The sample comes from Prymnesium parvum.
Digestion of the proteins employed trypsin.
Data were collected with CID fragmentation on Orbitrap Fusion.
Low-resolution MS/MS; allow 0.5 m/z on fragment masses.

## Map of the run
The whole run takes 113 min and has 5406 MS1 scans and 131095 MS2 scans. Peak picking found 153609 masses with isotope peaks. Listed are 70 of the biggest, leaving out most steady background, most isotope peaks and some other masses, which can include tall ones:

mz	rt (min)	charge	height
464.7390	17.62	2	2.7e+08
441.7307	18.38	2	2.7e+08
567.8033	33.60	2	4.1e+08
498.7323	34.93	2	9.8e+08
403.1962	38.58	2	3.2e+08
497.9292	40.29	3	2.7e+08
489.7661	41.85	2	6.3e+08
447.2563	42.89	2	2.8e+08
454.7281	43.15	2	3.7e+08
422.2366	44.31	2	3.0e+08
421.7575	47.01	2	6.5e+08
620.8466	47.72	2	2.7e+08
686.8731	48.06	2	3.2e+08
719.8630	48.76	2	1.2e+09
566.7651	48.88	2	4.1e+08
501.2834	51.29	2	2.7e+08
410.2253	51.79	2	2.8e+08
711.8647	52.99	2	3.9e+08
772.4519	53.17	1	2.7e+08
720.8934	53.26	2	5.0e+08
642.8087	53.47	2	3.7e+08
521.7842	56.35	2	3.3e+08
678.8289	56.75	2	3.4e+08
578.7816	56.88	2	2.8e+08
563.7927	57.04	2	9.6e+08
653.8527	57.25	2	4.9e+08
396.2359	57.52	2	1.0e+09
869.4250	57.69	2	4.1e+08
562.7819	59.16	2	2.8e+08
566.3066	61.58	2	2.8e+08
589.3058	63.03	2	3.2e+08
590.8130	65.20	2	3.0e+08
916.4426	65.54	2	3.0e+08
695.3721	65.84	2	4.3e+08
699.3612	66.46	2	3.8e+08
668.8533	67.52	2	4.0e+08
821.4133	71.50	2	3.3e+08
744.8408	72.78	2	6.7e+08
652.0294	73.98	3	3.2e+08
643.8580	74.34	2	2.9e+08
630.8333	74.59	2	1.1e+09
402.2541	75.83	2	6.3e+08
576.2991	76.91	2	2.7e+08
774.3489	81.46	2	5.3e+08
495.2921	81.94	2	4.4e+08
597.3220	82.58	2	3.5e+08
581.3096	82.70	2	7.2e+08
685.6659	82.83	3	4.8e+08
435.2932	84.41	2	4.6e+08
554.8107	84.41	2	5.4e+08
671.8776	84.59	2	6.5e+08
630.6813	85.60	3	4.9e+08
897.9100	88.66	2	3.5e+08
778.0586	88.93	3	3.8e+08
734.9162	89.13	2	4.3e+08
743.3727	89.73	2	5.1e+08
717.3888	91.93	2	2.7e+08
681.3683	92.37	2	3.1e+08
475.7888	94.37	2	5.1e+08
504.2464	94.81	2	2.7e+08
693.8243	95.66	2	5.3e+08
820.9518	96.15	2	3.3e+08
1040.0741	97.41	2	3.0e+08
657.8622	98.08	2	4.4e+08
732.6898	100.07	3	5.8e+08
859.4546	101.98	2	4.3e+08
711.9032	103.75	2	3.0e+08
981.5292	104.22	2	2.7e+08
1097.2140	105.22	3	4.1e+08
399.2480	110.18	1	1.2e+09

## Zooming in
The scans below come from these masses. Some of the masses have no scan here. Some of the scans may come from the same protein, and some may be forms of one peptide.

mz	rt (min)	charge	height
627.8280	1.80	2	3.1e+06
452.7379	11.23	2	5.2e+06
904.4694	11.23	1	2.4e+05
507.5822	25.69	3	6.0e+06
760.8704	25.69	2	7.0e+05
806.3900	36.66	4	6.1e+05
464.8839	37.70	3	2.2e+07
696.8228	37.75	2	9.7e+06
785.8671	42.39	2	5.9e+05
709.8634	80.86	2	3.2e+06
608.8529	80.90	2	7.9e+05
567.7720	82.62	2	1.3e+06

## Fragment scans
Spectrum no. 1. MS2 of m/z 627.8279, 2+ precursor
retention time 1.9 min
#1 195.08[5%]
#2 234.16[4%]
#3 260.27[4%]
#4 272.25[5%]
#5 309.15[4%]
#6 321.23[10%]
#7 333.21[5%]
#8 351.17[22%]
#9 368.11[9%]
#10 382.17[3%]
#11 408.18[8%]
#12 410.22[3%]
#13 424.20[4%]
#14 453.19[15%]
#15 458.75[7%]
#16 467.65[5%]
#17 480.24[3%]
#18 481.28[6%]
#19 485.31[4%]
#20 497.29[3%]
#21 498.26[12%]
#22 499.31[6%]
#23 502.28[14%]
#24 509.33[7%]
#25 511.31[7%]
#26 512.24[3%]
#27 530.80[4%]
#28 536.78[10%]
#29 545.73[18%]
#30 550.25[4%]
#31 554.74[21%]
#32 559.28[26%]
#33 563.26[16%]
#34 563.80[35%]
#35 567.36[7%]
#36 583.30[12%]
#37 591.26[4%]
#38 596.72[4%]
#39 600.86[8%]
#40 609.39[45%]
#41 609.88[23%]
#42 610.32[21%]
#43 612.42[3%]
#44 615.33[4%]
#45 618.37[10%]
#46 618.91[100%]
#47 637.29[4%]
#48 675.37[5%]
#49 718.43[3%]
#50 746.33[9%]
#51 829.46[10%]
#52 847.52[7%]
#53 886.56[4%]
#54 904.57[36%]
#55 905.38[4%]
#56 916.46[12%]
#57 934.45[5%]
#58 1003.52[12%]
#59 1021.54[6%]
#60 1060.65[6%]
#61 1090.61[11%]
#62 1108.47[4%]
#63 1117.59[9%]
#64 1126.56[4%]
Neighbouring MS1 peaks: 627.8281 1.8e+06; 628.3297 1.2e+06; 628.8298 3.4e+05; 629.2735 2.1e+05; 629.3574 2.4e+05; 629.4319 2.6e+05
Matches:
1. HGRPGIGATSSSK (0.99)
Peak identities:
#1 195.08[5%] [b2]
#2 234.16[4%] [y2]
#3 260.27[4%] [none]
#4 272.25[5%] [none]
#5 309.15[4%] [none]
#6 321.23[10%] [y3]
#7 333.21[5%] [b3-H2O]
#8 351.17[22%] [b3]
#9 368.11[9%] [none]
#10 382.17[3%] [none]
#11 408.18[8%] [y4]
#12 410.22[3%] [none]
#13 424.20[4%] [none]
#14 453.19[15%] [none]
#15 458.75[7%] [none]
#16 467.65[5%] [none]
#17 480.24[3%] [none]
#18 481.28[6%] [none]
#19 485.31[4%] [none]
#20 497.29[3%] [none]
#21 498.26[12%] [none]
#22 499.31[6%] [none]
#23 502.28[14%] [none]
#24 509.33[7%] [y5]
#25 511.31[7%] [none]
#26 512.24[3%] [none]
#27 530.80[4%] [y11²⁺]
#28 536.78[10%] [none]
#29 545.73[18%] [none]
#30 550.25[4%] [none]
#31 554.74[21%] [none]
#32 559.28[26%] [y12²⁺]
#33 563.26[16%] [y6-NH3]
#34 563.80[35%] [none]
#35 567.36[7%] [none]
#36 583.30[12%] [none]
#37 591.26[4%] [none]
#38 596.72[4%] [none]
#39 600.86[8%] [none]
#40 609.39[45%] [none]
#41 609.88[23%] [none]
#42 610.32[21%] [none]
#43 612.42[3%] [none]
#44 615.33[4%] [none]
#45 618.37[10%] [b6]
#46 618.91[100%] [p-H2O²⁺]
#47 637.29[4%] [y7]
#48 675.37[5%] [b7]
#49 718.43[3%] [a8]
#50 746.33[9%] [b8]
#51 829.46[10%] [b9-H2O]
#52 847.52[7%] [b9]
#53 886.56[4%] [y10-H2O]
#54 904.57[36%] [y10]
#55 905.38[4%] [y10 isotope]
#56 916.46[12%] [b10-H2O]
#57 934.45[5%] [b10]
#58 1003.52[12%] [b11-H2O]
#59 1021.54[6%] [b11]
#60 1060.65[6%] [y11]
#61 1090.61[11%] [b12-H2O]
#62 1108.47[4%] [b12]
#63 1117.59[9%] [y12]
#64 1126.56[4%] [none]

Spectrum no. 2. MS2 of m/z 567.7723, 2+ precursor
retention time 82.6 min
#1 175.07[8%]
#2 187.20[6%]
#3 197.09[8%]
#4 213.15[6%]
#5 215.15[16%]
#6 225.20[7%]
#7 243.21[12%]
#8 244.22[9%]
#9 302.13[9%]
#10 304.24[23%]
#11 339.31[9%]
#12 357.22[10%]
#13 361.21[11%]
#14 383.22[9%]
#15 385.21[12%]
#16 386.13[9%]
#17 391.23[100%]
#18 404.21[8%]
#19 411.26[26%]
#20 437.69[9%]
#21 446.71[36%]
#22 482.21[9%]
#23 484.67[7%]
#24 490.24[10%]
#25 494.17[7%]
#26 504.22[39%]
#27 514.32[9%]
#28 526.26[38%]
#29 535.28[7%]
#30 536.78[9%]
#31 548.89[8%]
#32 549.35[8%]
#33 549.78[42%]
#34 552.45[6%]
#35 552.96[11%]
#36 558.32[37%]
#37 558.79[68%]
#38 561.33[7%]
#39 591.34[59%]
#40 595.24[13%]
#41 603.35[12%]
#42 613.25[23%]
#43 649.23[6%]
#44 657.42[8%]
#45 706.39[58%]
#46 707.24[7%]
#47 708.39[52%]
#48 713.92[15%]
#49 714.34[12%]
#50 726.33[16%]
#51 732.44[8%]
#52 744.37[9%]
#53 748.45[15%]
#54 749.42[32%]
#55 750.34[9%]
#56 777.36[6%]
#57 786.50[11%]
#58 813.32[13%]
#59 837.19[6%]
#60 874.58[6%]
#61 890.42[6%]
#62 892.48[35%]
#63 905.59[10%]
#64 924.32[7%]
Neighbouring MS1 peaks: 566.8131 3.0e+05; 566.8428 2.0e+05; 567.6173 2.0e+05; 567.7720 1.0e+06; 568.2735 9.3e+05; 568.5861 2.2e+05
Matches:
1. ELWDSLSER (0.99)
Peak identities:
#1 175.07[8%] [y1]
#2 187.20[6%] [none]
#3 197.09[8%] [none]
#4 213.15[6%] [none]
#5 215.15[16%] [a2]
#6 225.20[7%] [b2-H2O]
#7 243.21[12%] [b2]
#8 244.22[9%] [none]
#9 302.13[9%] [none]
#10 304.24[23%] [y2]
#11 339.31[9%] [none]
#12 357.22[10%] [none]
#13 361.21[11%] [none]
#14 383.22[9%] [none]
#15 385.21[12%] [none]
#16 386.13[9%] [none]
#17 391.23[100%] [y3]
#18 404.21[8%] [none]
#19 411.26[26%] [b3-H2O]
#20 437.69[9%] [none]
#21 446.71[36%] [y7²⁺]
#22 482.21[9%] [none]
#23 484.67[7%] [none]
#24 490.24[10%] [none]
#25 494.17[7%] [none]
#26 504.22[39%] [y4]
#27 514.32[9%] [none]
#28 526.26[38%] [b4-H2O]
#29 535.28[7%] [none]
#30 536.78[9%] [none]
#31 548.89[8%] [none]
#32 549.35[8%] [none]
#33 549.78[42%] [none]
#34 552.45[6%] [none]
#35 552.96[11%] [none]
#36 558.32[37%] [none]
#37 558.79[68%] [p-H2O²⁺]
#38 561.33[7%] [none]
#39 591.34[59%] [y5]
#40 595.24[13%] [none]
#41 603.35[12%] [a5]
#42 613.25[23%] [b5-H2O]
#43 649.23[6%] [none]
#44 657.42[8%] [none]
#45 706.39[58%] [y6]
#46 707.24[7%] [y6 isotope]
#47 708.39[52%] [none]
#48 713.92[15%] [none]
#49 714.34[12%] [none]
#50 726.33[16%] [b6-H2O]
#51 732.44[8%] [none]
#52 744.37[9%] [b6]
#53 748.45[15%] [none]
#54 749.42[32%] [none]
#55 750.34[9%] [none]
#56 777.36[6%] [none]
#57 786.50[11%] [none]
#58 813.32[13%] [none]
#59 837.19[6%] [none]
#60 874.58[6%] [y7-H2O]
#61 890.42[6%] [none]
#62 892.48[35%] [y7]
#63 905.59[10%] [none]
#64 924.32[7%] [none]

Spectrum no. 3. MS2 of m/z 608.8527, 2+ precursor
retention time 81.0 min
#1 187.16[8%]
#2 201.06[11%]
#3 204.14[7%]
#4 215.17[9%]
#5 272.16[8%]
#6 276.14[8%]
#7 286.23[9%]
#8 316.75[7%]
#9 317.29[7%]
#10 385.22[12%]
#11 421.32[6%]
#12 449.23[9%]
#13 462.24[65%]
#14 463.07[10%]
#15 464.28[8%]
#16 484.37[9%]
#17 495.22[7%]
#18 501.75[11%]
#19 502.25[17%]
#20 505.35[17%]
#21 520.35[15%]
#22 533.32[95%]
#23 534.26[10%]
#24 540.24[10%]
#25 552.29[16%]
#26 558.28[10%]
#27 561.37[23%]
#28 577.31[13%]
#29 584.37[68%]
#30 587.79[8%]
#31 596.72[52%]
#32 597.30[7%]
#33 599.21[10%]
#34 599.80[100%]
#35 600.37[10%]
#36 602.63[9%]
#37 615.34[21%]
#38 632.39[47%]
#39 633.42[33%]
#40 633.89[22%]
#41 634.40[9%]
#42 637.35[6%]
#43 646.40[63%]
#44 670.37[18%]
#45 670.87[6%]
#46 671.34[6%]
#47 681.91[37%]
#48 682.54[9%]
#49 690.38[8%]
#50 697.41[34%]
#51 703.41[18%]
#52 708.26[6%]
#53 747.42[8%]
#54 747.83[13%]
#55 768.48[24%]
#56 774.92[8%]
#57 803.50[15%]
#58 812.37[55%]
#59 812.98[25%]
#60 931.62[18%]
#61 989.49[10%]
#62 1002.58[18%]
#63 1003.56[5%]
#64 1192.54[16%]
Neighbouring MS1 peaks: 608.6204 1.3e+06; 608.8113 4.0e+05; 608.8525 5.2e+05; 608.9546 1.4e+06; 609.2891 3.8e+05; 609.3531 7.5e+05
Matches:
1. TLAYALPIAQR (0.99)
Peak identities:
#1 187.16[8%] [a2]
#2 201.06[11%] [none]
#3 204.14[7%] [none]
#4 215.17[9%] [b2]
#5 272.16[8%] [none]
#6 276.14[8%] [none]
#7 286.23[9%] [b3]
#8 316.75[7%] [none]
#9 317.29[7%] [none]
#10 385.22[12%] [y7²⁺]
#11 421.32[6%] [a4]
#12 449.23[9%] [b4]
#13 462.24[65%] [none]
#14 463.07[10%] [none]
#15 464.28[8%] [none]
#16 484.37[9%] [none]
#17 495.22[7%] [none]
#18 501.75[11%] [y9²⁺]
#19 502.25[17%] [b5-H2O]
#20 505.35[17%] [none]
#21 520.35[15%] [b5]
#22 533.32[95%] [none]
#23 534.26[10%] [none]
#24 540.24[10%] [none]
#25 552.29[16%] [none]
#26 558.28[10%] [y10²⁺]
#27 561.37[23%] [none]
#28 577.31[13%] [none]
#29 584.37[68%] [y5]
#30 587.79[8%] [none]
#31 596.72[52%] [none]
#32 597.30[7%] [none]
#33 599.21[10%] [none]
#34 599.80[100%] [p-H2O²⁺]
#35 600.37[10%] [none]
#36 602.63[9%] [none]
#37 615.34[21%] [b6-H2O]
#38 632.39[47%] [none]
#39 633.42[33%] [none]
#40 633.89[22%] [none]
#41 634.40[9%] [none]
#42 637.35[6%] [none]
#43 646.40[63%] [none]
#44 670.37[18%] [none]
#45 670.87[6%] [none]
#46 671.34[6%] [none]
#47 681.91[37%] [none]
#48 682.54[9%] [none]
#49 690.38[8%] [none]
#50 697.41[34%] [y6]
#51 703.41[18%] [none]
#52 708.26[6%] [none]
#53 747.42[8%] [none]
#54 747.83[13%] [none]
#55 768.48[24%] [y7]
#56 774.92[8%] [none]
#57 803.50[15%] [none]
#58 812.37[55%] [none]
#59 812.98[25%] [none]
#60 931.62[18%] [y8]
#61 989.49[10%] [none]
#62 1002.58[18%] [y9]
#63 1003.56[5%] [y9 isotope]
#64 1192.54[16%] [none]

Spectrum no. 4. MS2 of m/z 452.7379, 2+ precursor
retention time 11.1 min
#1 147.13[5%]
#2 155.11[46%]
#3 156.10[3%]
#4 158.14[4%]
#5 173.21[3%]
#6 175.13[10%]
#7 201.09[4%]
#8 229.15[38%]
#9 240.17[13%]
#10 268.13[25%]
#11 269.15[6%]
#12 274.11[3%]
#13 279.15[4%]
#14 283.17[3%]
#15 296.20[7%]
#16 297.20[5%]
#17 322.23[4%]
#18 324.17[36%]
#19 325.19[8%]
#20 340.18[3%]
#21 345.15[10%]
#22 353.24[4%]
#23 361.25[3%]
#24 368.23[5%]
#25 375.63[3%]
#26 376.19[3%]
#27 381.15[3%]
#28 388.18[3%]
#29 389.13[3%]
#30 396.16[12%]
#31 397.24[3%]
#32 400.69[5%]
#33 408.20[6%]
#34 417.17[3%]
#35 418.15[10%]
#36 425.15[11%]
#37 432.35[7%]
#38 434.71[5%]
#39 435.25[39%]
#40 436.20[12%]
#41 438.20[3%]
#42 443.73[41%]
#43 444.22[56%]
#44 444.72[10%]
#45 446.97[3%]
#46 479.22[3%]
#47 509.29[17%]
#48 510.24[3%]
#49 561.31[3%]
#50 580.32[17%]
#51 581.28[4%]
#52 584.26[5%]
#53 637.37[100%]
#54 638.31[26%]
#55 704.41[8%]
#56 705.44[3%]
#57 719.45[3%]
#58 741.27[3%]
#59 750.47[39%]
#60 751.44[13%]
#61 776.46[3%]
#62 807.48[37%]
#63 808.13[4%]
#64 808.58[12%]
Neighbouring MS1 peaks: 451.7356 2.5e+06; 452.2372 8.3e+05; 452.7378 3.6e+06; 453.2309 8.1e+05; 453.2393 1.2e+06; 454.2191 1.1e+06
Relative to scan 1, the neutral mass is about 350.18 Da lighter. Shared peaks include that scan's y4, y5 and y7. Shifted by that mass: scan 1's b6 to 268.13 (b3 here), b7 to 325.19 (b4 here), b8 to 396.16 (b5 here), b10 to 584.26 (b7 here).
Matches:
1. PGIGATSSSK (0.99)
Peak identities:
#1 147.13[5%] [y1]
#2 155.11[46%] [b2]
#3 156.10[3%] [none]
#4 158.14[4%] [none]
#5 173.21[3%] [none]
#6 175.13[10%] [none]
#7 201.09[4%] [none]
#8 229.15[38%] [none]
#9 240.17[13%] [a3]
#10 268.13[25%] [b3]
#11 269.15[6%] [none]
#12 274.11[3%] [none]
#13 279.15[4%] [none]
#14 283.17[3%] [none]
#15 296.20[7%] [none]
#16 297.20[5%] [none]
#17 322.23[4%] [none]
#18 324.17[36%] [none]
#19 325.19[8%] [b4]
#20 340.18[3%] [none]
#21 345.15[10%] [none]
#22 353.24[4%] [none]
#23 361.25[3%] [none]
#24 368.23[5%] [a5]
#25 375.63[3%] [none]
#26 376.19[3%] [none]
#27 381.15[3%] [none]
#28 388.18[3%] [none]
#29 389.13[3%] [none]
#30 396.16[12%] [b5]
#31 397.24[3%] [b5 isotope]
#32 400.69[5%] [none]
#33 408.20[6%] [y4]
#34 417.17[3%] [none]
#35 418.15[10%] [none]
#36 425.15[11%] [none]
#37 432.35[7%] [none]
#38 434.71[5%] [none]
#39 435.25[39%] [none]
#40 436.20[12%] [none]
#41 438.20[3%] [none]
#42 443.73[41%] [none]
#43 444.22[56%] [p-H2O²⁺]
#44 444.72[10%] [none]
#45 446.97[3%] [none]
#46 479.22[3%] [b6-H2O]
#47 509.29[17%] [y5]
#48 510.24[3%] [y5 isotope]
#49 561.31[3%] [none]
#50 580.32[17%] [y6]
#51 581.28[4%] [y6 isotope]
#52 584.26[5%] [b7]
#53 637.37[100%] [y7]
#54 638.31[26%] [y7 isotope]
#55 704.41[8%] [none]
#56 705.44[3%] [none]
#57 719.45[3%] [none]
#58 741.27[3%] [none]
#59 750.47[39%] [y8]
#60 751.44[13%] [y8 isotope]
#61 776.46[3%] [none]
#62 807.48[37%] [y9]
#63 808.13[4%] [none]
#64 808.58[12%] [none]

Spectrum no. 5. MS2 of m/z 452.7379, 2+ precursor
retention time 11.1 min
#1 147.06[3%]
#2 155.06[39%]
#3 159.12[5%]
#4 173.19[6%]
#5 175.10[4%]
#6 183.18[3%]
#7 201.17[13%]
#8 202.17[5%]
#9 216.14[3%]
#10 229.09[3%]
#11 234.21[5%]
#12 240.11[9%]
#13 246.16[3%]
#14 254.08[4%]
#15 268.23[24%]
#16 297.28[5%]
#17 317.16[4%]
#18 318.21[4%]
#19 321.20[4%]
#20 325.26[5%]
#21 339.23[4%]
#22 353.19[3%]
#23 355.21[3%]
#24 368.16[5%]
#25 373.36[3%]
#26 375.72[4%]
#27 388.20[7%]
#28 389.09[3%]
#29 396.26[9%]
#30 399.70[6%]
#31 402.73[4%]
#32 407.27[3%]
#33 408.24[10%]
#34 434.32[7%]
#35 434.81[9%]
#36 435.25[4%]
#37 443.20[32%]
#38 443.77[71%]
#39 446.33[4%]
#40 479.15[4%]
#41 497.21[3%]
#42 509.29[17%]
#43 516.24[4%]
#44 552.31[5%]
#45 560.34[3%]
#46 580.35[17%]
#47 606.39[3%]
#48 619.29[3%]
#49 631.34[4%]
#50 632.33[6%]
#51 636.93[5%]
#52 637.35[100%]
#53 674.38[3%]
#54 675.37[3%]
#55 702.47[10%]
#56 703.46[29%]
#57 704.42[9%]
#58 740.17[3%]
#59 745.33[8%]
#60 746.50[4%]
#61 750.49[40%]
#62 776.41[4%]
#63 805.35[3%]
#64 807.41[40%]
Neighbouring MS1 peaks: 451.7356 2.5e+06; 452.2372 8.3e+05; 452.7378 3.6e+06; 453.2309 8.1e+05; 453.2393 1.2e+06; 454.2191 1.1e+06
Same precursor as scan 4 and at about the same time. The peaks in common include that scan's b5, y1, y4, y5, y6, y7, y8 and y9.
Matches:
1. PGIGATSSSK (0.99)
Peak identities:
#1 147.06[3%] [y1]
#2 155.06[39%] [b2]
#3 159.12[5%] [none]
#4 173.19[6%] [none]
#5 175.10[4%] [none]
#6 183.18[3%] [none]
#7 201.17[13%] [none]
#8 202.17[5%] [none]
#9 216.14[3%] [y2-H2O]
#10 229.09[3%] [none]
#11 234.21[5%] [y2]
#12 240.11[9%] [a3]
#13 246.16[3%] [none]
#14 254.08[4%] [none]
#15 268.23[24%] [b3]
#16 297.28[5%] [a4]
#17 317.16[4%] [none]
#18 318.21[4%] [none]
#19 321.20[4%] [y3]
#20 325.26[5%] [b4]
#21 339.23[4%] [none]
#22 353.19[3%] [none]
#23 355.21[3%] [none]
#24 368.16[5%] [none]
#25 373.36[3%] [none]
#26 375.72[4%] [none]
#27 388.20[7%] [none]
#28 389.09[3%] [none]
#29 396.26[9%] [b5]
#30 399.70[6%] [none]
#31 402.73[4%] [none]
#32 407.27[3%] [none]
#33 408.24[10%] [y4]
#34 434.32[7%] [none]
#35 434.81[9%] [none]
#36 435.25[4%] [none]
#37 443.20[32%] [none]
#38 443.77[71%] [p-H2O²⁺]
#39 446.33[4%] [none]
#40 479.15[4%] [none]
#41 497.21[3%] [b6]
#42 509.29[17%] [y5]
#43 516.24[4%] [none]
#44 552.31[5%] [none]
#45 560.34[3%] [none]
#46 580.35[17%] [y6]
#47 606.39[3%] [none]
#48 619.29[3%] [y7-H2O]
#49 631.34[4%] [none]
#50 632.33[6%] [none]
#51 636.93[5%] [none]
#52 637.35[100%] [y7]
#53 674.38[3%] [none]
#54 675.37[3%] [none]
#55 702.47[10%] [none]
#56 703.46[29%] [none]
#57 704.42[9%] [none]
#58 740.17[3%] [none]
#59 745.33[8%] [none]
#60 746.50[4%] [none]
#61 750.49[40%] [y8]
#62 776.41[4%] [none]
#63 805.35[3%] [none]
#64 807.41[40%] [y9]

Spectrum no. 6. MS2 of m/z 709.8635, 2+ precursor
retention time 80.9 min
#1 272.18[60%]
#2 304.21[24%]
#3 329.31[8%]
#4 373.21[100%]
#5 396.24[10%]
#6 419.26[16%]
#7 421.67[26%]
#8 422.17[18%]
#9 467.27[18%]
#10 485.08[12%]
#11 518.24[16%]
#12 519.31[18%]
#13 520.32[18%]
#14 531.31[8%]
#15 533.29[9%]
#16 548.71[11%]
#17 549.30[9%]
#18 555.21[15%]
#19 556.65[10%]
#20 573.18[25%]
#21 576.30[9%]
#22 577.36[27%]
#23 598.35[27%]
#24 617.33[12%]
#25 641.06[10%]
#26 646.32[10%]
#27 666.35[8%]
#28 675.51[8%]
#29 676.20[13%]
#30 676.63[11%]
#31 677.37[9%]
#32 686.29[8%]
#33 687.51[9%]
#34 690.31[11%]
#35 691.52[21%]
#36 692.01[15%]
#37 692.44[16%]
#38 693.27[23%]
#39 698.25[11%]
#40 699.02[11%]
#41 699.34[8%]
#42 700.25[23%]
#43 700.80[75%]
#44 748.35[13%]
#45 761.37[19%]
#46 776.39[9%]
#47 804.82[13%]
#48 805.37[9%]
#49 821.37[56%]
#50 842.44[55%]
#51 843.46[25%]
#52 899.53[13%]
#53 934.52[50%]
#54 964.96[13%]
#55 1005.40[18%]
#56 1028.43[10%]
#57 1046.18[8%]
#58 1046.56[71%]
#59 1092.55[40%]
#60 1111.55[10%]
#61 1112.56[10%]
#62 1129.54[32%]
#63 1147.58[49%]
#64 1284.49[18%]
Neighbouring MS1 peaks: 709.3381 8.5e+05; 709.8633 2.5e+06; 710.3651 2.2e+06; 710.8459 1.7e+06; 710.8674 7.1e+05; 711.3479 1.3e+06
Matches:
1. IAAASALEDGFTPR (0.99)
Peak identities:
#1 272.18[60%] [y2]
#2 304.21[24%] [none]
#3 329.31[8%] [none]
#4 373.21[100%] [y3]
#5 396.24[10%] [b5-H2O]
#6 419.26[16%] [none]
#7 421.67[26%] [none]
#8 422.17[18%] [none]
#9 467.27[18%] [b6-H2O]
#10 485.08[12%] [none]
#11 518.24[16%] [none]
#12 519.31[18%] [none]
#13 520.32[18%] [y4]
#14 531.31[8%] [none]
#15 533.29[9%] [none]
#16 548.71[11%] [none]
#17 549.30[9%] [none]
#18 555.21[15%] [none]
#19 556.65[10%] [none]
#20 573.18[25%] [none]
#21 576.30[9%] [none]
#22 577.36[27%] [y5]
#23 598.35[27%] [b7]
#24 617.33[12%] [none]
#25 641.06[10%] [none]
#26 646.32[10%] [none]
#27 666.35[8%] [none]
#28 675.51[8%] [none]
#29 676.20[13%] [none]
#30 676.63[11%] [none]
#31 677.37[9%] [none]
#32 686.29[8%] [none]
#33 687.51[9%] [none]
#34 690.31[11%] [none]
#35 691.52[21%] [none]
#36 692.01[15%] [none]
#37 692.44[16%] [none]
#38 693.27[23%] [none]
#39 698.25[11%] [none]
#40 699.02[11%] [none]
#41 699.34[8%] [none]
#42 700.25[23%] [none]
#43 700.80[75%] [p-H2O²⁺]
#44 748.35[13%] [none]
#45 761.37[19%] [none]
#46 776.39[9%] [none]
#47 804.82[13%] [none]
#48 805.37[9%] [none]
#49 821.37[56%] [y7]
#50 842.44[55%] [b9]
#51 843.46[25%] [b9 isotope]
#52 899.53[13%] [b10]
#53 934.52[50%] [y8]
#54 964.96[13%] [none]
#55 1005.40[18%] [y9]
#56 1028.43[10%] [b11-H2O]
#57 1046.18[8%] [none]
#58 1046.56[71%] [b11]
#59 1092.55[40%] [y10]
#60 1111.55[10%] [none]
#61 1112.56[10%] [none]
#62 1129.54[32%] [b12-H2O]
#63 1147.58[49%] [b12]
#64 1284.49[18%] [none]

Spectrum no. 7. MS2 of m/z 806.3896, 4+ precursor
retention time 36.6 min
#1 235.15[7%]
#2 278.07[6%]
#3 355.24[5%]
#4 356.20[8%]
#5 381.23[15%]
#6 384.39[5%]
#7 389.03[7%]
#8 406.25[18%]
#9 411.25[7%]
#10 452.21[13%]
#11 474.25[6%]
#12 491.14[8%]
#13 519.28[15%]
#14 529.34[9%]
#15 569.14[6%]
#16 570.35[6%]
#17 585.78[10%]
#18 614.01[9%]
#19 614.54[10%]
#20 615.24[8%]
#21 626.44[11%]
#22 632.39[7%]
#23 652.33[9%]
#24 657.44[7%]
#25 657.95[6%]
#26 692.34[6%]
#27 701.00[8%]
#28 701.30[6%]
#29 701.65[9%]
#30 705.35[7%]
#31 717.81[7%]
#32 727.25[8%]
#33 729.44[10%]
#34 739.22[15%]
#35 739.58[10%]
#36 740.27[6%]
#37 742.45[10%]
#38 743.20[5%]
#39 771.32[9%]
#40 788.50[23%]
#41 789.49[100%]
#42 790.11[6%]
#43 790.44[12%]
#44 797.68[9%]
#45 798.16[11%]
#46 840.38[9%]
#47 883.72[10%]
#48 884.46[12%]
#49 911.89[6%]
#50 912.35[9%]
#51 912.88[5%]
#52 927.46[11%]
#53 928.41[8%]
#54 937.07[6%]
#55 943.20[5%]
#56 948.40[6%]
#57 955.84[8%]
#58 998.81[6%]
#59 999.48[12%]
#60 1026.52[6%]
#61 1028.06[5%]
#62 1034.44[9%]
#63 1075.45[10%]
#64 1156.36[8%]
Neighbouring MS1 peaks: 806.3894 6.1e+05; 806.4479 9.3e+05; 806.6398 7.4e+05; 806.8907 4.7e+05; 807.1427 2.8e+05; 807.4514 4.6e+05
Matches:
1. KKPTSSLPSGGEGSSGPPTDGAATGASTSEAAPHK (0.99)
Peak identities:
#1 235.15[7%] [none]
#2 278.07[6%] [none]
#3 355.24[5%] [none]
#4 356.20[8%] [none]
#5 381.23[15%] [y3]
#6 384.39[5%] [none]
#7 389.03[7%] [none]
#8 406.25[18%] [none]
#9 411.25[7%] [none]
#10 452.21[13%] [y4]
#11 474.25[6%] [none]
#12 491.14[8%] [none]
#13 519.28[15%] [none]
#14 529.34[9%] [none]
#15 569.14[6%] [none]
#16 570.35[6%] [none]
#17 585.78[10%] [b12²⁺]
#18 614.01[9%] [b13²⁺]
#19 614.54[10%] [y13²⁺]
#20 615.24[8%] [none]
#21 626.44[11%] [none]
#22 632.39[7%] [none]
#23 652.33[9%] [y6]
#24 657.44[7%] [b14²⁺]
#25 657.95[6%] [none]
#26 692.34[6%] [none]
#27 701.00[8%] [b15²⁺]
#28 701.30[6%] [none]
#29 701.65[9%] [none]
#30 705.35[7%] [none]
#31 717.81[7%] [none]
#32 727.25[8%] [none]
#33 729.44[10%] [b16²⁺]
#34 739.22[15%] [none]
#35 739.58[10%] [none]
#36 740.27[6%] [none]
#37 742.45[10%] [b7]
#38 743.20[5%] [none]
#39 771.32[9%] [none]
#40 788.50[23%] [none]
#41 789.49[100%] [none]
#42 790.11[6%] [none]
#43 790.44[12%] [none]
#44 797.68[9%] [none]
#45 798.16[11%] [none]
#46 840.38[9%] [y8]
#47 883.72[10%] [y19²⁺]
#48 884.46[12%] [none]
#49 911.89[6%] [none]
#50 912.35[9%] [y20²⁺]
#51 912.88[5%] [none]
#52 927.46[11%] [y9]
#53 928.41[8%] [y9 isotope]
#54 937.07[6%] [none]
#55 943.20[5%] [none]
#56 948.40[6%] [none]
#57 955.84[8%] [none]
#58 998.81[6%] [none]
#59 999.48[12%] [none]
#60 1026.52[6%] [none]
#61 1028.06[5%] [none]
#62 1034.44[9%] [b23²⁺]
#63 1075.45[10%] [none]
#64 1156.36[8%] [none]

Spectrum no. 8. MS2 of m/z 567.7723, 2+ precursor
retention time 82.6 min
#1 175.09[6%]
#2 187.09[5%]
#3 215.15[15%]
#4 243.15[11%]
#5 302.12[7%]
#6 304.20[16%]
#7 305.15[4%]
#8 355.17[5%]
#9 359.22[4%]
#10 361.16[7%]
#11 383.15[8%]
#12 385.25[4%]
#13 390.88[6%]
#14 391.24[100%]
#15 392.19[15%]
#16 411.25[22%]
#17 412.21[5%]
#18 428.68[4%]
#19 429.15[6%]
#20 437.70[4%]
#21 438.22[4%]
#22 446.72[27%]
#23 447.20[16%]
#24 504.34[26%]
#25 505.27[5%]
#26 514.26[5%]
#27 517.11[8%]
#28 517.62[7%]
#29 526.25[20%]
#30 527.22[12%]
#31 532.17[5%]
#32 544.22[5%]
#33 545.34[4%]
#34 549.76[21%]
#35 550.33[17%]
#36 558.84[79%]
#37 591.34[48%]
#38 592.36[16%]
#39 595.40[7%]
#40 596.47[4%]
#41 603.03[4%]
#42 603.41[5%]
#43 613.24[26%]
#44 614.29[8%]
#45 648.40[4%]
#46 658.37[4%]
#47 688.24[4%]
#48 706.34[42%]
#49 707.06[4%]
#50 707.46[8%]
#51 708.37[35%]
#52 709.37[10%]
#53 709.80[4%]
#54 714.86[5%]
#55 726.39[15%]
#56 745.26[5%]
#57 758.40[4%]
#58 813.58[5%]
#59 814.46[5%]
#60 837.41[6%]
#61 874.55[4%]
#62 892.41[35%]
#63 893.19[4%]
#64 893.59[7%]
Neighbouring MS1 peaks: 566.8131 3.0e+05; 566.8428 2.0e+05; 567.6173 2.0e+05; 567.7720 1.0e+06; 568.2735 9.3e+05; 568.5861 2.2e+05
Same precursor as scan 2 and at about the same time. Recurring here: that scan's y1, y2, y3, y4, y5, y6, y7 and y7²⁺.
Matches:
1. ELWDSLSER (0.99)
Peak identities:
#1 175.09[6%] [y1]
#2 187.09[5%] [none]
#3 215.15[15%] [a2]
#4 243.15[11%] [b2]
#5 302.12[7%] [none]
#6 304.20[16%] [y2]
#7 305.15[4%] [none]
#8 355.17[5%] [none]
#9 359.22[4%] [none]
#10 361.16[7%] [none]
#11 383.15[8%] [none]
#12 385.25[4%] [none]
#13 390.88[6%] [none]
#14 391.24[100%] [y3]
#15 392.19[15%] [y3 isotope]
#16 411.25[22%] [b3-H2O]
#17 412.21[5%] [b3-H2O isotope]
#18 428.68[4%] [none]
#19 429.15[6%] [b3]
#20 437.70[4%] [none]
#21 438.22[4%] [none]
#22 446.72[27%] [y7²⁺]
#23 447.20[16%] [none]
#24 504.34[26%] [y4]
#25 505.27[5%] [y4 isotope]
#26 514.26[5%] [none]
#27 517.11[8%] [none]
#28 517.62[7%] [none]
#29 526.25[20%] [b4-H2O]
#30 527.22[12%] [none]
#31 532.17[5%] [none]
#32 544.22[5%] [b4]
#33 545.34[4%] [none]
#34 549.76[21%] [none]
#35 550.33[17%] [none]
#36 558.84[79%] [p-H2O²⁺]
#37 591.34[48%] [y5]
#38 592.36[16%] [y5 isotope]
#39 595.40[7%] [none]
#40 596.47[4%] [none]
#41 603.03[4%] [none]
#42 603.41[5%] [none]
#43 613.24[26%] [b5-H2O]
#44 614.29[8%] [b5-H2O isotope]
#45 648.40[4%] [none]
#46 658.37[4%] [none]
#47 688.24[4%] [none]
#48 706.34[42%] [y6]
#49 707.06[4%] [none]
#50 707.46[8%] [none]
#51 708.37[35%] [none]
#52 709.37[10%] [none]
#53 709.80[4%] [none]
#54 714.86[5%] [none]
#55 726.39[15%] [b6-H2O]
#56 745.26[5%] [none]
#57 758.40[4%] [none]
#58 813.58[5%] [none]
#59 814.46[5%] [none]
#60 837.41[6%] [none]
#61 874.55[4%] [none]
#62 892.41[35%] [y7]
#63 893.19[4%] [none]
#64 893.59[7%] [none]

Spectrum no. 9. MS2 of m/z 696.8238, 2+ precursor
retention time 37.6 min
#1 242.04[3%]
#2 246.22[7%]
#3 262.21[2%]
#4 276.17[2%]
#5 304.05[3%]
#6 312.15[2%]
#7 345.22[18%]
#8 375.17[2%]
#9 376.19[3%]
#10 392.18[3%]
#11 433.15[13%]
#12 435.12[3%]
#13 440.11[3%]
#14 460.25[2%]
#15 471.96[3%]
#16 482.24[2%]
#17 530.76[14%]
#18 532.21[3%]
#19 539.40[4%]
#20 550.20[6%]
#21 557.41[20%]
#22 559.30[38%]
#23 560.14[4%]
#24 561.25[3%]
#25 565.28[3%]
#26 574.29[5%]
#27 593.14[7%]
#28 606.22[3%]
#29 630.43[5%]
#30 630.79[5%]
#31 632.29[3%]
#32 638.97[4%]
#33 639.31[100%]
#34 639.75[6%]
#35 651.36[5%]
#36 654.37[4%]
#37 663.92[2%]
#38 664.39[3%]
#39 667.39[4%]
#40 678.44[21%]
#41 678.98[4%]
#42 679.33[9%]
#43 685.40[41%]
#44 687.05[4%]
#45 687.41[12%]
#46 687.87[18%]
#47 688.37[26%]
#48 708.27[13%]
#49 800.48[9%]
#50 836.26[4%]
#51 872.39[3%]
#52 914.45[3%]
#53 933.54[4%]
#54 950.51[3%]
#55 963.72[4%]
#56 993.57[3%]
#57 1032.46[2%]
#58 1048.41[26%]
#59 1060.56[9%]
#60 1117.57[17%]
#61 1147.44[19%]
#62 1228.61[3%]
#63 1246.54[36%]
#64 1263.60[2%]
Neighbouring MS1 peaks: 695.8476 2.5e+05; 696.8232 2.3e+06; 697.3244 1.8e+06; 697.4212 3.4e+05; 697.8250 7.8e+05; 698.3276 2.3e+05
Matches:
1. DC[Carbamidomethyl]GPYDKPDVVK (0.99)
Peak identities:
#1 242.04[3%] [none]
#2 246.22[7%] [y2]
#3 262.21[2%] [none]
#4 276.17[2%] [b2]
#5 304.05[3%] [none]
#6 312.15[2%] [none]
#7 345.22[18%] [y3]
#8 375.17[2%] [none]
#9 376.19[3%] [none]
#10 392.18[3%] [none]
#11 433.15[13%] [none]
#12 435.12[3%] [none]
#13 440.11[3%] [none]
#14 460.25[2%] [y4]
#15 471.96[3%] [none]
#16 482.24[2%] [y8²⁺]
#17 530.76[14%] [y9²⁺]
#18 532.21[3%] [none]
#19 539.40[4%] [y5-H2O]
#20 550.20[6%] [none]
#21 557.41[20%] [y5]
#22 559.30[38%] [y10²⁺]
#23 560.14[4%] [none]
#24 561.25[3%] [none]
#25 565.28[3%] [a5]
#26 574.29[5%] [none]
#27 593.14[7%] [b5]
#28 606.22[3%] [none]
#29 630.43[5%] [none]
#30 630.79[5%] [none]
#31 632.29[3%] [none]
#32 638.97[4%] [none]
#33 639.31[100%] [y11²⁺]
#34 639.75[6%] [none]
#35 651.36[5%] [none]
#36 654.37[4%] [none]
#37 663.92[2%] [none]
#38 664.39[3%] [none]
#39 667.39[4%] [y6-H2O]
#40 678.44[21%] [none]
#41 678.98[4%] [none]
#42 679.33[9%] [none]
#43 685.40[41%] [y6]
#44 687.05[4%] [none]
#45 687.41[12%] [none]
#46 687.87[18%] [p-H2O²⁺]
#47 688.37[26%] [none]
#48 708.27[13%] [b6]
#49 800.48[9%] [y7]
#50 836.26[4%] [b7]
#51 872.39[3%] [none]
#52 914.45[3%] [none]
#53 933.54[4%] [none]
#54 950.51[3%] [none]
#55 963.72[4%] [none]
#56 993.57[3%] [none]
#57 1032.46[2%] [none]
#58 1048.41[26%] [b9]
#59 1060.56[9%] [y9]
#60 1117.57[17%] [y10]
#61 1147.44[19%] [b10]
#62 1228.61[3%] [b11-H2O]
#63 1246.54[36%] [b11]
#64 1263.60[2%] [none]

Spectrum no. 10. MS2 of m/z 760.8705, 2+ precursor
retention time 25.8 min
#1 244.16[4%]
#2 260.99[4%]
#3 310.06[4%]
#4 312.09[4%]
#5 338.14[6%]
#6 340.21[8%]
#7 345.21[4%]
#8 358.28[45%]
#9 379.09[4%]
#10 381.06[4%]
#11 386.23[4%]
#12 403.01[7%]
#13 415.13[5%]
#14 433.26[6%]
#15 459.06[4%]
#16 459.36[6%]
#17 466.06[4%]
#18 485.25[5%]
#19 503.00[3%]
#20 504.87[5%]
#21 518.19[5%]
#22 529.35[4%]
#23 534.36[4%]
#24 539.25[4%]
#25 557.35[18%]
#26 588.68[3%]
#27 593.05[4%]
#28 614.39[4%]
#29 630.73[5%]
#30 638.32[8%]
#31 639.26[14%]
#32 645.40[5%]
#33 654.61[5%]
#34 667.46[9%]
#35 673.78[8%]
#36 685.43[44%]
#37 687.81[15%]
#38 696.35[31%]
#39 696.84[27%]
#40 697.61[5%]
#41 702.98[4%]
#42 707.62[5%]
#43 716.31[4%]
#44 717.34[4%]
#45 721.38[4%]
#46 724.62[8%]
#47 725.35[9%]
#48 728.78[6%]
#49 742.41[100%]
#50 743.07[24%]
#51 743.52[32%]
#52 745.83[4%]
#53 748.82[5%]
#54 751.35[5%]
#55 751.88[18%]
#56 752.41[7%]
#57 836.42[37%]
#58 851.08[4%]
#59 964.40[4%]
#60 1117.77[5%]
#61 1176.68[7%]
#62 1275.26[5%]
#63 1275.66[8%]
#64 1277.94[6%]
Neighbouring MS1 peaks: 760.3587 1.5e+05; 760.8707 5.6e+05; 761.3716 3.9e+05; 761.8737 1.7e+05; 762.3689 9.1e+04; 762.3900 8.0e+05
Against scan 9, the neutral mass is about 128.09 Da heavier. The peaks in common include that scan's y3, y5, y6, y10 and y11²⁺. Moved by the same mass: scan 9's b5 to 721.38 (b6 here), b6 to 836.42 (b7 here), b7 to 964.40 (b8 here), b9 to 1176.68 (b10 here), b10 to 1275.66 (b11 here).
Matches:
1. KDC[Carbamidomethyl]GPYDKPDVVK (0.99)
Peak identities:
#1 244.16[4%] [b2]
#2 260.99[4%] [none]
#3 310.06[4%] [none]
#4 312.09[4%] [none]
#5 338.14[6%] [none]
#6 340.21[8%] [none]
#7 345.21[4%] [y3]
#8 358.28[45%] [none]
#9 379.09[4%] [none]
#10 381.06[4%] [none]
#11 386.23[4%] [b3-H2O]
#12 403.01[7%] [none]
#13 415.13[5%] [none]
#14 433.26[6%] [a4]
#15 459.06[4%] [none]
#16 459.36[6%] [none]
#17 466.06[4%] [none]
#18 485.25[5%] [none]
#19 503.00[3%] [none]
#20 504.87[5%] [none]
#21 518.19[5%] [none]
#22 529.35[4%] [none]
#23 534.36[4%] [none]
#24 539.25[4%] [none]
#25 557.35[18%] [y5]
#26 588.68[3%] [none]
#27 593.05[4%] [none]
#28 614.39[4%] [none]
#29 630.73[5%] [none]
#30 638.32[8%] [none]
#31 639.26[14%] [y11²⁺]
#32 645.40[5%] [none]
#33 654.61[5%] [none]
#34 667.46[9%] [y6-H2O]
#35 673.78[8%] [none]
#36 685.43[44%] [y6]
#37 687.81[15%] [b12²⁺ or y12-H2O²⁺]
#38 696.35[31%] [none]
#39 696.84[27%] [y12²⁺]
#40 697.61[5%] [none]
#41 702.98[4%] [none]
#42 707.62[5%] [none]
#43 716.31[4%] [none]
#44 717.34[4%] [none]
#45 721.38[4%] [b6]
#46 724.62[8%] [none]
#47 725.35[9%] [none]
#48 728.78[6%] [none]
#49 742.41[100%] [none]
#50 743.07[24%] [none]
#51 743.52[32%] [none]
#52 745.83[4%] [none]
#53 748.82[5%] [none]
#54 751.35[5%] [none]
#55 751.88[18%] [p-H2O²⁺]
#56 752.41[7%] [none]
#57 836.42[37%] [b7]
#58 851.08[4%] [none]
#59 964.40[4%] [b8]
#60 1117.77[5%] [y10]
#61 1176.68[7%] [b10]
#62 1275.26[5%] [none]
#63 1275.66[8%] [b11]
#64 1277.94[6%] [none]

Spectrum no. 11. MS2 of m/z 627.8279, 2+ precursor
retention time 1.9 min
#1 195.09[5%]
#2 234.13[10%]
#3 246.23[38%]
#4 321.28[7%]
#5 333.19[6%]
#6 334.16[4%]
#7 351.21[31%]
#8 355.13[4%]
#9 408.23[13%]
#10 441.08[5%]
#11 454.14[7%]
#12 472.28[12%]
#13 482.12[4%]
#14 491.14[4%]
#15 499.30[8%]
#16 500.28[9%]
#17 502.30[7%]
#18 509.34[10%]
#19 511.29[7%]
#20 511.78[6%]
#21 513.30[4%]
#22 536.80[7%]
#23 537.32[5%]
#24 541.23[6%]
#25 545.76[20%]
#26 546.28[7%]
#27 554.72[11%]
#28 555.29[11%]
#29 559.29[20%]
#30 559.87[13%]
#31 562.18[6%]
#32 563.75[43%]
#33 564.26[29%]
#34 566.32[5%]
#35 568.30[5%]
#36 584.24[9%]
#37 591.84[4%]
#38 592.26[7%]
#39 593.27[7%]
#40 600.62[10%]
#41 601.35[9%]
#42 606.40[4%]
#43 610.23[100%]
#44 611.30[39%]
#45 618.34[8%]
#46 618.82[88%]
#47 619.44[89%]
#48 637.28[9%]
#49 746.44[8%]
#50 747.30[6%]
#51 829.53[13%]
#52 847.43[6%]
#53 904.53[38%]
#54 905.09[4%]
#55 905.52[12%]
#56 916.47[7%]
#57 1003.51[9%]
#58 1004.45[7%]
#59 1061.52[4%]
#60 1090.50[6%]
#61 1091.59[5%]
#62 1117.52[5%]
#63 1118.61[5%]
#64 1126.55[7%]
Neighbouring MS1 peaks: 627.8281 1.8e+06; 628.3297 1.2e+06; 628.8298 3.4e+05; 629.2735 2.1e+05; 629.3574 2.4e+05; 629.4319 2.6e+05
Same precursor as scan 1 and at about the same time. Shared peaks include scan 1's b9, y2, y3, y4, y5, y7, y10 and y12²⁺.
Matches:
1. HGRPGIGATSSSK (0.99)
Peak identities:
#1 195.09[5%] [b2]
#2 234.13[10%] [y2]
#3 246.23[38%] [none]
#4 321.28[7%] [y3]
#5 333.19[6%] [b3-H2O]
#6 334.16[4%] [none]
#7 351.21[31%] [b3]
#8 355.13[4%] [none]
#9 408.23[13%] [y4]
#10 441.08[5%] [none]
#11 454.14[7%] [none]
#12 472.28[12%] [none]
#13 482.12[4%] [none]
#14 491.14[4%] [none]
#15 499.30[8%] [none]
#16 500.28[9%] [none]
#17 502.30[7%] [none]
#18 509.34[10%] [y5]
#19 511.29[7%] [none]
#20 511.78[6%] [none]
#21 513.30[4%] [none]
#22 536.80[7%] [none]
#23 537.32[5%] [none]
#24 541.23[6%] [none]
#25 545.76[20%] [none]
#26 546.28[7%] [none]
#27 554.72[11%] [b12²⁺]
#28 555.29[11%] [none]
#29 559.29[20%] [y12²⁺]
#30 559.87[13%] [none]
#31 562.18[6%] [none]
#32 563.75[43%] [none]
#33 564.26[29%] [none]
#34 566.32[5%] [none]
#35 568.30[5%] [none]
#36 584.24[9%] [none]
#37 591.84[4%] [none]
#38 592.26[7%] [none]
#39 593.27[7%] [none]
#40 600.62[10%] [none]
#41 601.35[9%] [b6-NH3]
#42 606.40[4%] [none]
#43 610.23[100%] [none]
#44 611.30[39%] [none]
#45 618.34[8%] [b6]
#46 618.82[88%] [p-H2O²⁺]
#47 619.44[89%] [none]
#48 637.28[9%] [y7]
#49 746.44[8%] [b8]
#50 747.30[6%] [none]
#51 829.53[13%] [b9-H2O]
#52 847.43[6%] [b9]
#53 904.53[38%] [y10]
#54 905.09[4%] [none]
#55 905.52[12%] [none]
#56 916.47[7%] [b10-H2O]
#57 1003.51[9%] [b11-H2O]
#58 1004.45[7%] [none]
#59 1061.52[4%] [none]
#60 1090.50[6%] [b12-H2O]
#61 1091.59[5%] [none]
#62 1117.52[5%] [none]
#63 1118.61[5%] [none]
#64 1126.55[7%] [none]

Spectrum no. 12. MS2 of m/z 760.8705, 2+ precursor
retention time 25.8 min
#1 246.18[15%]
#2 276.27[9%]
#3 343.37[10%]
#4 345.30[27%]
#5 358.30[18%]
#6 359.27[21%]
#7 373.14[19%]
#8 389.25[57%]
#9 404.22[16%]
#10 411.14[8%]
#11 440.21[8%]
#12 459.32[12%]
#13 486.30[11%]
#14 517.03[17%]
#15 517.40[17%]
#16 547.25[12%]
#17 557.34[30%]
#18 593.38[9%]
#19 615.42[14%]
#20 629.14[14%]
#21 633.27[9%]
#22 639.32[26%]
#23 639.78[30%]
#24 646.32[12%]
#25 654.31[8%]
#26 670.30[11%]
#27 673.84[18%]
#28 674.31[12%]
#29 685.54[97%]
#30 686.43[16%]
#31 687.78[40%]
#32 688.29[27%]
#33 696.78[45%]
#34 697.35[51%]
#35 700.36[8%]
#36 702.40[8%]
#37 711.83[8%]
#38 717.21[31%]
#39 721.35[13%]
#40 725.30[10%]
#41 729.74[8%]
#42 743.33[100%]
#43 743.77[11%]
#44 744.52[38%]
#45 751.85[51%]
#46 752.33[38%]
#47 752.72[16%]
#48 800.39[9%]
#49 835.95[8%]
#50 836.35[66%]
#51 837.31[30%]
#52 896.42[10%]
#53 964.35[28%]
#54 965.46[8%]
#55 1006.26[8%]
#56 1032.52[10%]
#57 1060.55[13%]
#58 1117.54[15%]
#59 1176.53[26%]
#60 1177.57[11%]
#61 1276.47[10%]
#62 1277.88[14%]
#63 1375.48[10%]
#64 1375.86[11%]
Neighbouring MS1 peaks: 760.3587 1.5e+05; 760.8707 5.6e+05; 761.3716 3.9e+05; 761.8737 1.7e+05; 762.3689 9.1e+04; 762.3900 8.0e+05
The same precursor as scan 10 and at about the same time. Recurring here: that scan's b7, b8, b10, y3, y5, y6, y10 and y12²⁺.
Matches:
1. KDC[Carbamidomethyl]GPYDKPDVVK (0.99)
Peak identities:
#1 246.18[15%] [y2]
#2 276.27[9%] [none]
#3 343.37[10%] [y6²⁺]
#4 345.30[27%] [y3]
#5 358.30[18%] [none]
#6 359.27[21%] [none]
#7 373.14[19%] [none]
#8 389.25[57%] [none]
#9 404.22[16%] [b3]
#10 411.14[8%] [none]
#11 440.21[8%] [none]
#12 459.32[12%] [none]
#13 486.30[11%] [none]
#14 517.03[17%] [none]
#15 517.40[17%] [none]
#16 547.25[12%] [none]
#17 557.34[30%] [y5]
#18 593.38[9%] [none]
#19 615.42[14%] [none]
#20 629.14[14%] [none]
#21 633.27[9%] [none]
#22 639.32[26%] [none]
#23 639.78[30%] [y11²⁺]
#24 646.32[12%] [none]
#25 654.31[8%] [none]
#26 670.30[11%] [none]
#27 673.84[18%] [none]
#28 674.31[12%] [none]
#29 685.54[97%] [y6]
#30 686.43[16%] [y6 isotope]
#31 687.78[40%] [b12²⁺ or y12-H2O²⁺]
#32 688.29[27%] [none]
#33 696.78[45%] [y12²⁺]
#34 697.35[51%] [none]
#35 700.36[8%] [none]
#36 702.40[8%] [none]
#37 711.83[8%] [none]
#38 717.21[31%] [none]
#39 721.35[13%] [b6]
#40 725.30[10%] [none]
#41 729.74[8%] [none]
#42 743.33[100%] [none]
#43 743.77[11%] [none]
#44 744.52[38%] [none]
#45 751.85[51%] [p-H2O²⁺]
#46 752.33[38%] [none]
#47 752.72[16%] [none]
#48 800.39[9%] [y7]
#49 835.95[8%] [none]
#50 836.35[66%] [b7]
#51 837.31[30%] [b7 isotope]
#52 896.42[10%] [none]
#53 964.35[28%] [b8]
#54 965.46[8%] [b8 isotope]
#55 1006.26[8%] [none]
#56 1032.52[10%] [none]
#57 1060.55[13%] [y9]
#58 1117.54[15%] [y10]
#59 1176.53[26%] [b10]
#60 1177.57[11%] [b10 isotope]
#61 1276.47[10%] [none]
#62 1277.88[14%] [none]
#63 1375.48[10%] [none]
#64 1375.86[11%] [none]

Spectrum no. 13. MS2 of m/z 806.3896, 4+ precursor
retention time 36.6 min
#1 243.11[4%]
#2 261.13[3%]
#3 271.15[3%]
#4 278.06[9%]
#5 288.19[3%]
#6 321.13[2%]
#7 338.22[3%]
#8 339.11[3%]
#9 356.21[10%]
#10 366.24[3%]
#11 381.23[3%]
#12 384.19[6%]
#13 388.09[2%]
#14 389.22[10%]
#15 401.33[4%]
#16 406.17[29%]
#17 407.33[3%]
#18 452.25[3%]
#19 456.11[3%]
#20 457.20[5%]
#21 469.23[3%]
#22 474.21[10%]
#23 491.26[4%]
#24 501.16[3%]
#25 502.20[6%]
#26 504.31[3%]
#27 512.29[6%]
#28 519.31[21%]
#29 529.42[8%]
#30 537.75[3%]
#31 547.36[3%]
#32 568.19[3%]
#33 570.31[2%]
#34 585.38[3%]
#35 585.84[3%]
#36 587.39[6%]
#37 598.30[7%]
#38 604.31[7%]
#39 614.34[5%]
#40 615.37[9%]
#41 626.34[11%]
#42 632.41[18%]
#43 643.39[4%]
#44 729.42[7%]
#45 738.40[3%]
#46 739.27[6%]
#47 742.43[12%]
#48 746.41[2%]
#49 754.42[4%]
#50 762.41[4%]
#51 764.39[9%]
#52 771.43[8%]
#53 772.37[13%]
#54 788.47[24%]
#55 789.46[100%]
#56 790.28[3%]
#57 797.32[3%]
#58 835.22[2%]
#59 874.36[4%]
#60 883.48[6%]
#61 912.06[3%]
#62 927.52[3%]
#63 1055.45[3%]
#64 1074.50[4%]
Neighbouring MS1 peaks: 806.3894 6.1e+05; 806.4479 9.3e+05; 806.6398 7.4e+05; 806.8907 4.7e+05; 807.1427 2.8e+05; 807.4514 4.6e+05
The same precursor as scan 7 and at about the same time. The peaks in common include scan 7's b7, y3, y4, y9, y19²⁺ and y20²⁺.
Matches:
1. KKPTSSLPSGGEGSSGPPTDGAATGASTSEAAPHK (0.90)
Peak identities:
#1 243.11[4%] [none]
#2 261.13[3%] [none]
#3 271.15[3%] [none]
#4 278.06[9%] [none]
#5 288.19[3%] [none]
#6 321.13[2%] [none]
#7 338.22[3%] [none]
#8 339.11[3%] [none]
#9 356.21[10%] [none]
#10 366.24[3%] [none]
#11 381.23[3%] [y3]
#12 384.19[6%] [none]
#13 388.09[2%] [none]
#14 389.22[10%] [none]
#15 401.33[4%] [none]
#16 406.17[29%] [none]
#17 407.33[3%] [none]
#18 452.25[3%] [y4]
#19 456.11[3%] [none]
#20 457.20[5%] [none]
#21 469.23[3%] [none]
#22 474.21[10%] [none]
#23 491.26[4%] [none]
#24 501.16[3%] [none]
#25 502.20[6%] [none]
#26 504.31[3%] [none]
#27 512.29[6%] [none]
#28 519.31[21%] [none]
#29 529.42[8%] [none]
#30 537.75[3%] [none]
#31 547.36[3%] [none]
#32 568.19[3%] [none]
#33 570.31[2%] [none]
#34 585.38[3%] [none]
#35 585.84[3%] [none]
#36 587.39[6%] [none]
#37 598.30[7%] [none]
#38 604.31[7%] [none]
#39 614.34[5%] [none]
#40 615.37[9%] [none]
#41 626.34[11%] [none]
#42 632.41[18%] [none]
#43 643.39[4%] [none]
#44 729.42[7%] [none]
#45 738.40[3%] [none]
#46 739.27[6%] [y7]
#47 742.43[12%] [b7]
#48 746.41[2%] [none]
#49 754.42[4%] [none]
#50 762.41[4%] [none]
#51 764.39[9%] [none]
#52 771.43[8%] [none]
#53 772.37[13%] [none]
#54 788.47[24%] [none]
#55 789.46[100%] [y27-H2O³⁺ or b27-H2O³⁺]
#56 790.28[3%] [none]
#57 797.32[3%] [none]
#58 835.22[2%] [none]
#59 874.36[4%] [none]
#60 883.48[6%] [y19²⁺]
#61 912.06[3%] [y20²⁺]
#62 927.52[3%] [y9]
#63 1055.45[3%] [y11]
#64 1074.50[4%] [none]

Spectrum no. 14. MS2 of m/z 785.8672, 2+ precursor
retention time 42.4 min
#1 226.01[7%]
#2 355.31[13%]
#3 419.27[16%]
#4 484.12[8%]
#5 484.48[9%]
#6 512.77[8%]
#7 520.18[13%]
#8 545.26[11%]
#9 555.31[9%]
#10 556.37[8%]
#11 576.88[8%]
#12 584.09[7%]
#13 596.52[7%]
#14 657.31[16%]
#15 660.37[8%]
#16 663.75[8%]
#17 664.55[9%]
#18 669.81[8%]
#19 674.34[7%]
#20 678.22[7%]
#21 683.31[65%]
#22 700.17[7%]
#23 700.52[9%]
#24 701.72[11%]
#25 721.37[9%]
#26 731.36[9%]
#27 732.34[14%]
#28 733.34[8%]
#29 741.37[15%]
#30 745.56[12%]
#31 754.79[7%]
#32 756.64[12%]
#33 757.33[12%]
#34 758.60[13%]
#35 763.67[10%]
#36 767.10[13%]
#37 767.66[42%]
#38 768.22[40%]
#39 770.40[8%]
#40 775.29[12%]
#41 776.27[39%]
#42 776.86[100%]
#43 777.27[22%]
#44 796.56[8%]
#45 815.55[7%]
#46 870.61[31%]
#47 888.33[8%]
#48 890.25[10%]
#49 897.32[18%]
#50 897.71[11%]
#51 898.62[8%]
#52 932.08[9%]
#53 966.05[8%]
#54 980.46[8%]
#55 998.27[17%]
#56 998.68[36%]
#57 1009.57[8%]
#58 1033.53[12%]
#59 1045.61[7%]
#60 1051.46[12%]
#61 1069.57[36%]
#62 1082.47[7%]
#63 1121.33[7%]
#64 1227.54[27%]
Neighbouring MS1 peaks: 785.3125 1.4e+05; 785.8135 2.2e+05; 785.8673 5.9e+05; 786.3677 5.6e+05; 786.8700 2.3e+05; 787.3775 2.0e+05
Matches:
1. AGSQGTATTIYTDER (0.99)
Peak identities:
#1 226.01[7%] [none]
#2 355.31[13%] [none]
#3 419.27[16%] [y3]
#4 484.12[8%] [b6-H2O]
#5 484.48[9%] [none]
#6 512.77[8%] [none]
#7 520.18[13%] [y4]
#8 545.26[11%] [a7]
#9 555.31[9%] [b7-H2O]
#10 556.37[8%] [none]
#11 576.88[8%] [none]
#12 584.09[7%] [none]
#13 596.52[7%] [none]
#14 657.31[16%] [b8-NH3]
#15 660.37[8%] [none]
#16 663.75[8%] [none]
#17 664.55[9%] [none]
#18 669.81[8%] [none]
#19 674.34[7%] [b8]
#20 678.22[7%] [y12²⁺]
#21 683.31[65%] [y5]
#22 700.17[7%] [none]
#23 700.52[9%] [none]
#24 701.72[11%] [none]
#25 721.37[9%] [none]
#26 731.36[9%] [none]
#27 732.34[14%] [none]
#28 733.34[8%] [none]
#29 741.37[15%] [none]
#30 745.56[12%] [none]
#31 754.79[7%] [none]
#32 756.64[12%] [none]
#33 757.33[12%] [b9-H2O]
#34 758.60[13%] [none]
#35 763.67[10%] [none]
#36 767.10[13%] [none]
#37 767.66[42%] [none]
#38 768.22[40%] [none]
#39 770.40[8%] [none]
#40 775.29[12%] [b9]
#41 776.27[39%] [none]
#42 776.86[100%] [p-H2O²⁺]
#43 777.27[22%] [none]
#44 796.56[8%] [y6]
#45 815.55[7%] [none]
#46 870.61[31%] [none]
#47 888.33[8%] [b10]
#48 890.25[10%] [none]
#49 897.32[18%] [y7]
#50 897.71[11%] [none]
#51 898.62[8%] [none]
#52 932.08[9%] [none]
#53 966.05[8%] [none]
#54 980.46[8%] [y8-H2O]
#55 998.27[17%] [none]
#56 998.68[36%] [y8]
#57 1009.57[8%] [none]
#58 1033.53[12%] [b11-H2O]
#59 1045.61[7%] [none]
#60 1051.46[12%] [b11]
#61 1069.57[36%] [y9]
#62 1082.47[7%] [none]
#63 1121.33[7%] [none]
#64 1227.54[27%] [y11]

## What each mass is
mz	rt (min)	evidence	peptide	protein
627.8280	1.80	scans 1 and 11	HGRPGIGATSSSK	40S ribosomal protein S15 (A0AB34JMX0)
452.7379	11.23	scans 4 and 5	PGIGATSSSK	40S ribosomal protein S15 (A0AB34JMX0)
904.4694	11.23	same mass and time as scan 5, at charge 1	PGIGATSSSK	40S ribosomal protein S15 (A0AB34JMX0)
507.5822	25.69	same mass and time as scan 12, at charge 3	KDC[Carbamidomethyl]GPYDKPDVVK	40S ribosomal protein S15 (A0AB34JMX0)
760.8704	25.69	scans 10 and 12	KDC[Carbamidomethyl]GPYDKPDVVK	40S ribosomal protein S15 (A0AB34JMX0)
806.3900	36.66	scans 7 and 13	KKPTSSLPSGGEGSSGPPTDGAATGASTSEAAPHK	H15 domain-containing protein (A0AB34JLU8)
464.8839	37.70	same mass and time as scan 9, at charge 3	DC[Carbamidomethyl]GPYDKPDVVK	40S ribosomal protein S15 (A0AB34JMX0)
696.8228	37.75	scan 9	DC[Carbamidomethyl]GPYDKPDVVK	40S ribosomal protein S15 (A0AB34JMX0)
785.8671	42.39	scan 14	AGSQGTATTIYTDER	RNA helicase (A0AB34IK08)
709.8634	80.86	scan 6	IAAASALEDGFTPR	H15 domain-containing protein (A0AB34JLU8)
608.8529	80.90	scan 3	TLAYALPIAQR	RNA helicase (A0AB34IK08)
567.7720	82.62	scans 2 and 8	ELWDSLSER	H15 domain-containing protein (A0AB34JLU8)

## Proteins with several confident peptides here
- Scans 1, 4, 5, 9, 10, 11 and 12: 4 peptides of 40S ribosomal protein S15 (AB1Y20_017524, A0AB34JMX0). These scans cover residues 70-82 and 133-145 of its 150 residues.
- Scans 2, 6, 7, 8 and 13: 3 peptides of H15 domain-containing protein (AB1Y20_017458, A0AB34JLU8). These scans cover residues 66-79, 135-143 and 221-255 of its 255 residues.
- Scans 3 and 14: 2 peptides of RNA helicase (AB1Y20_012499, A0AB34IK08). These scans cover residues 102-112 and 430-444 of its 498 residues.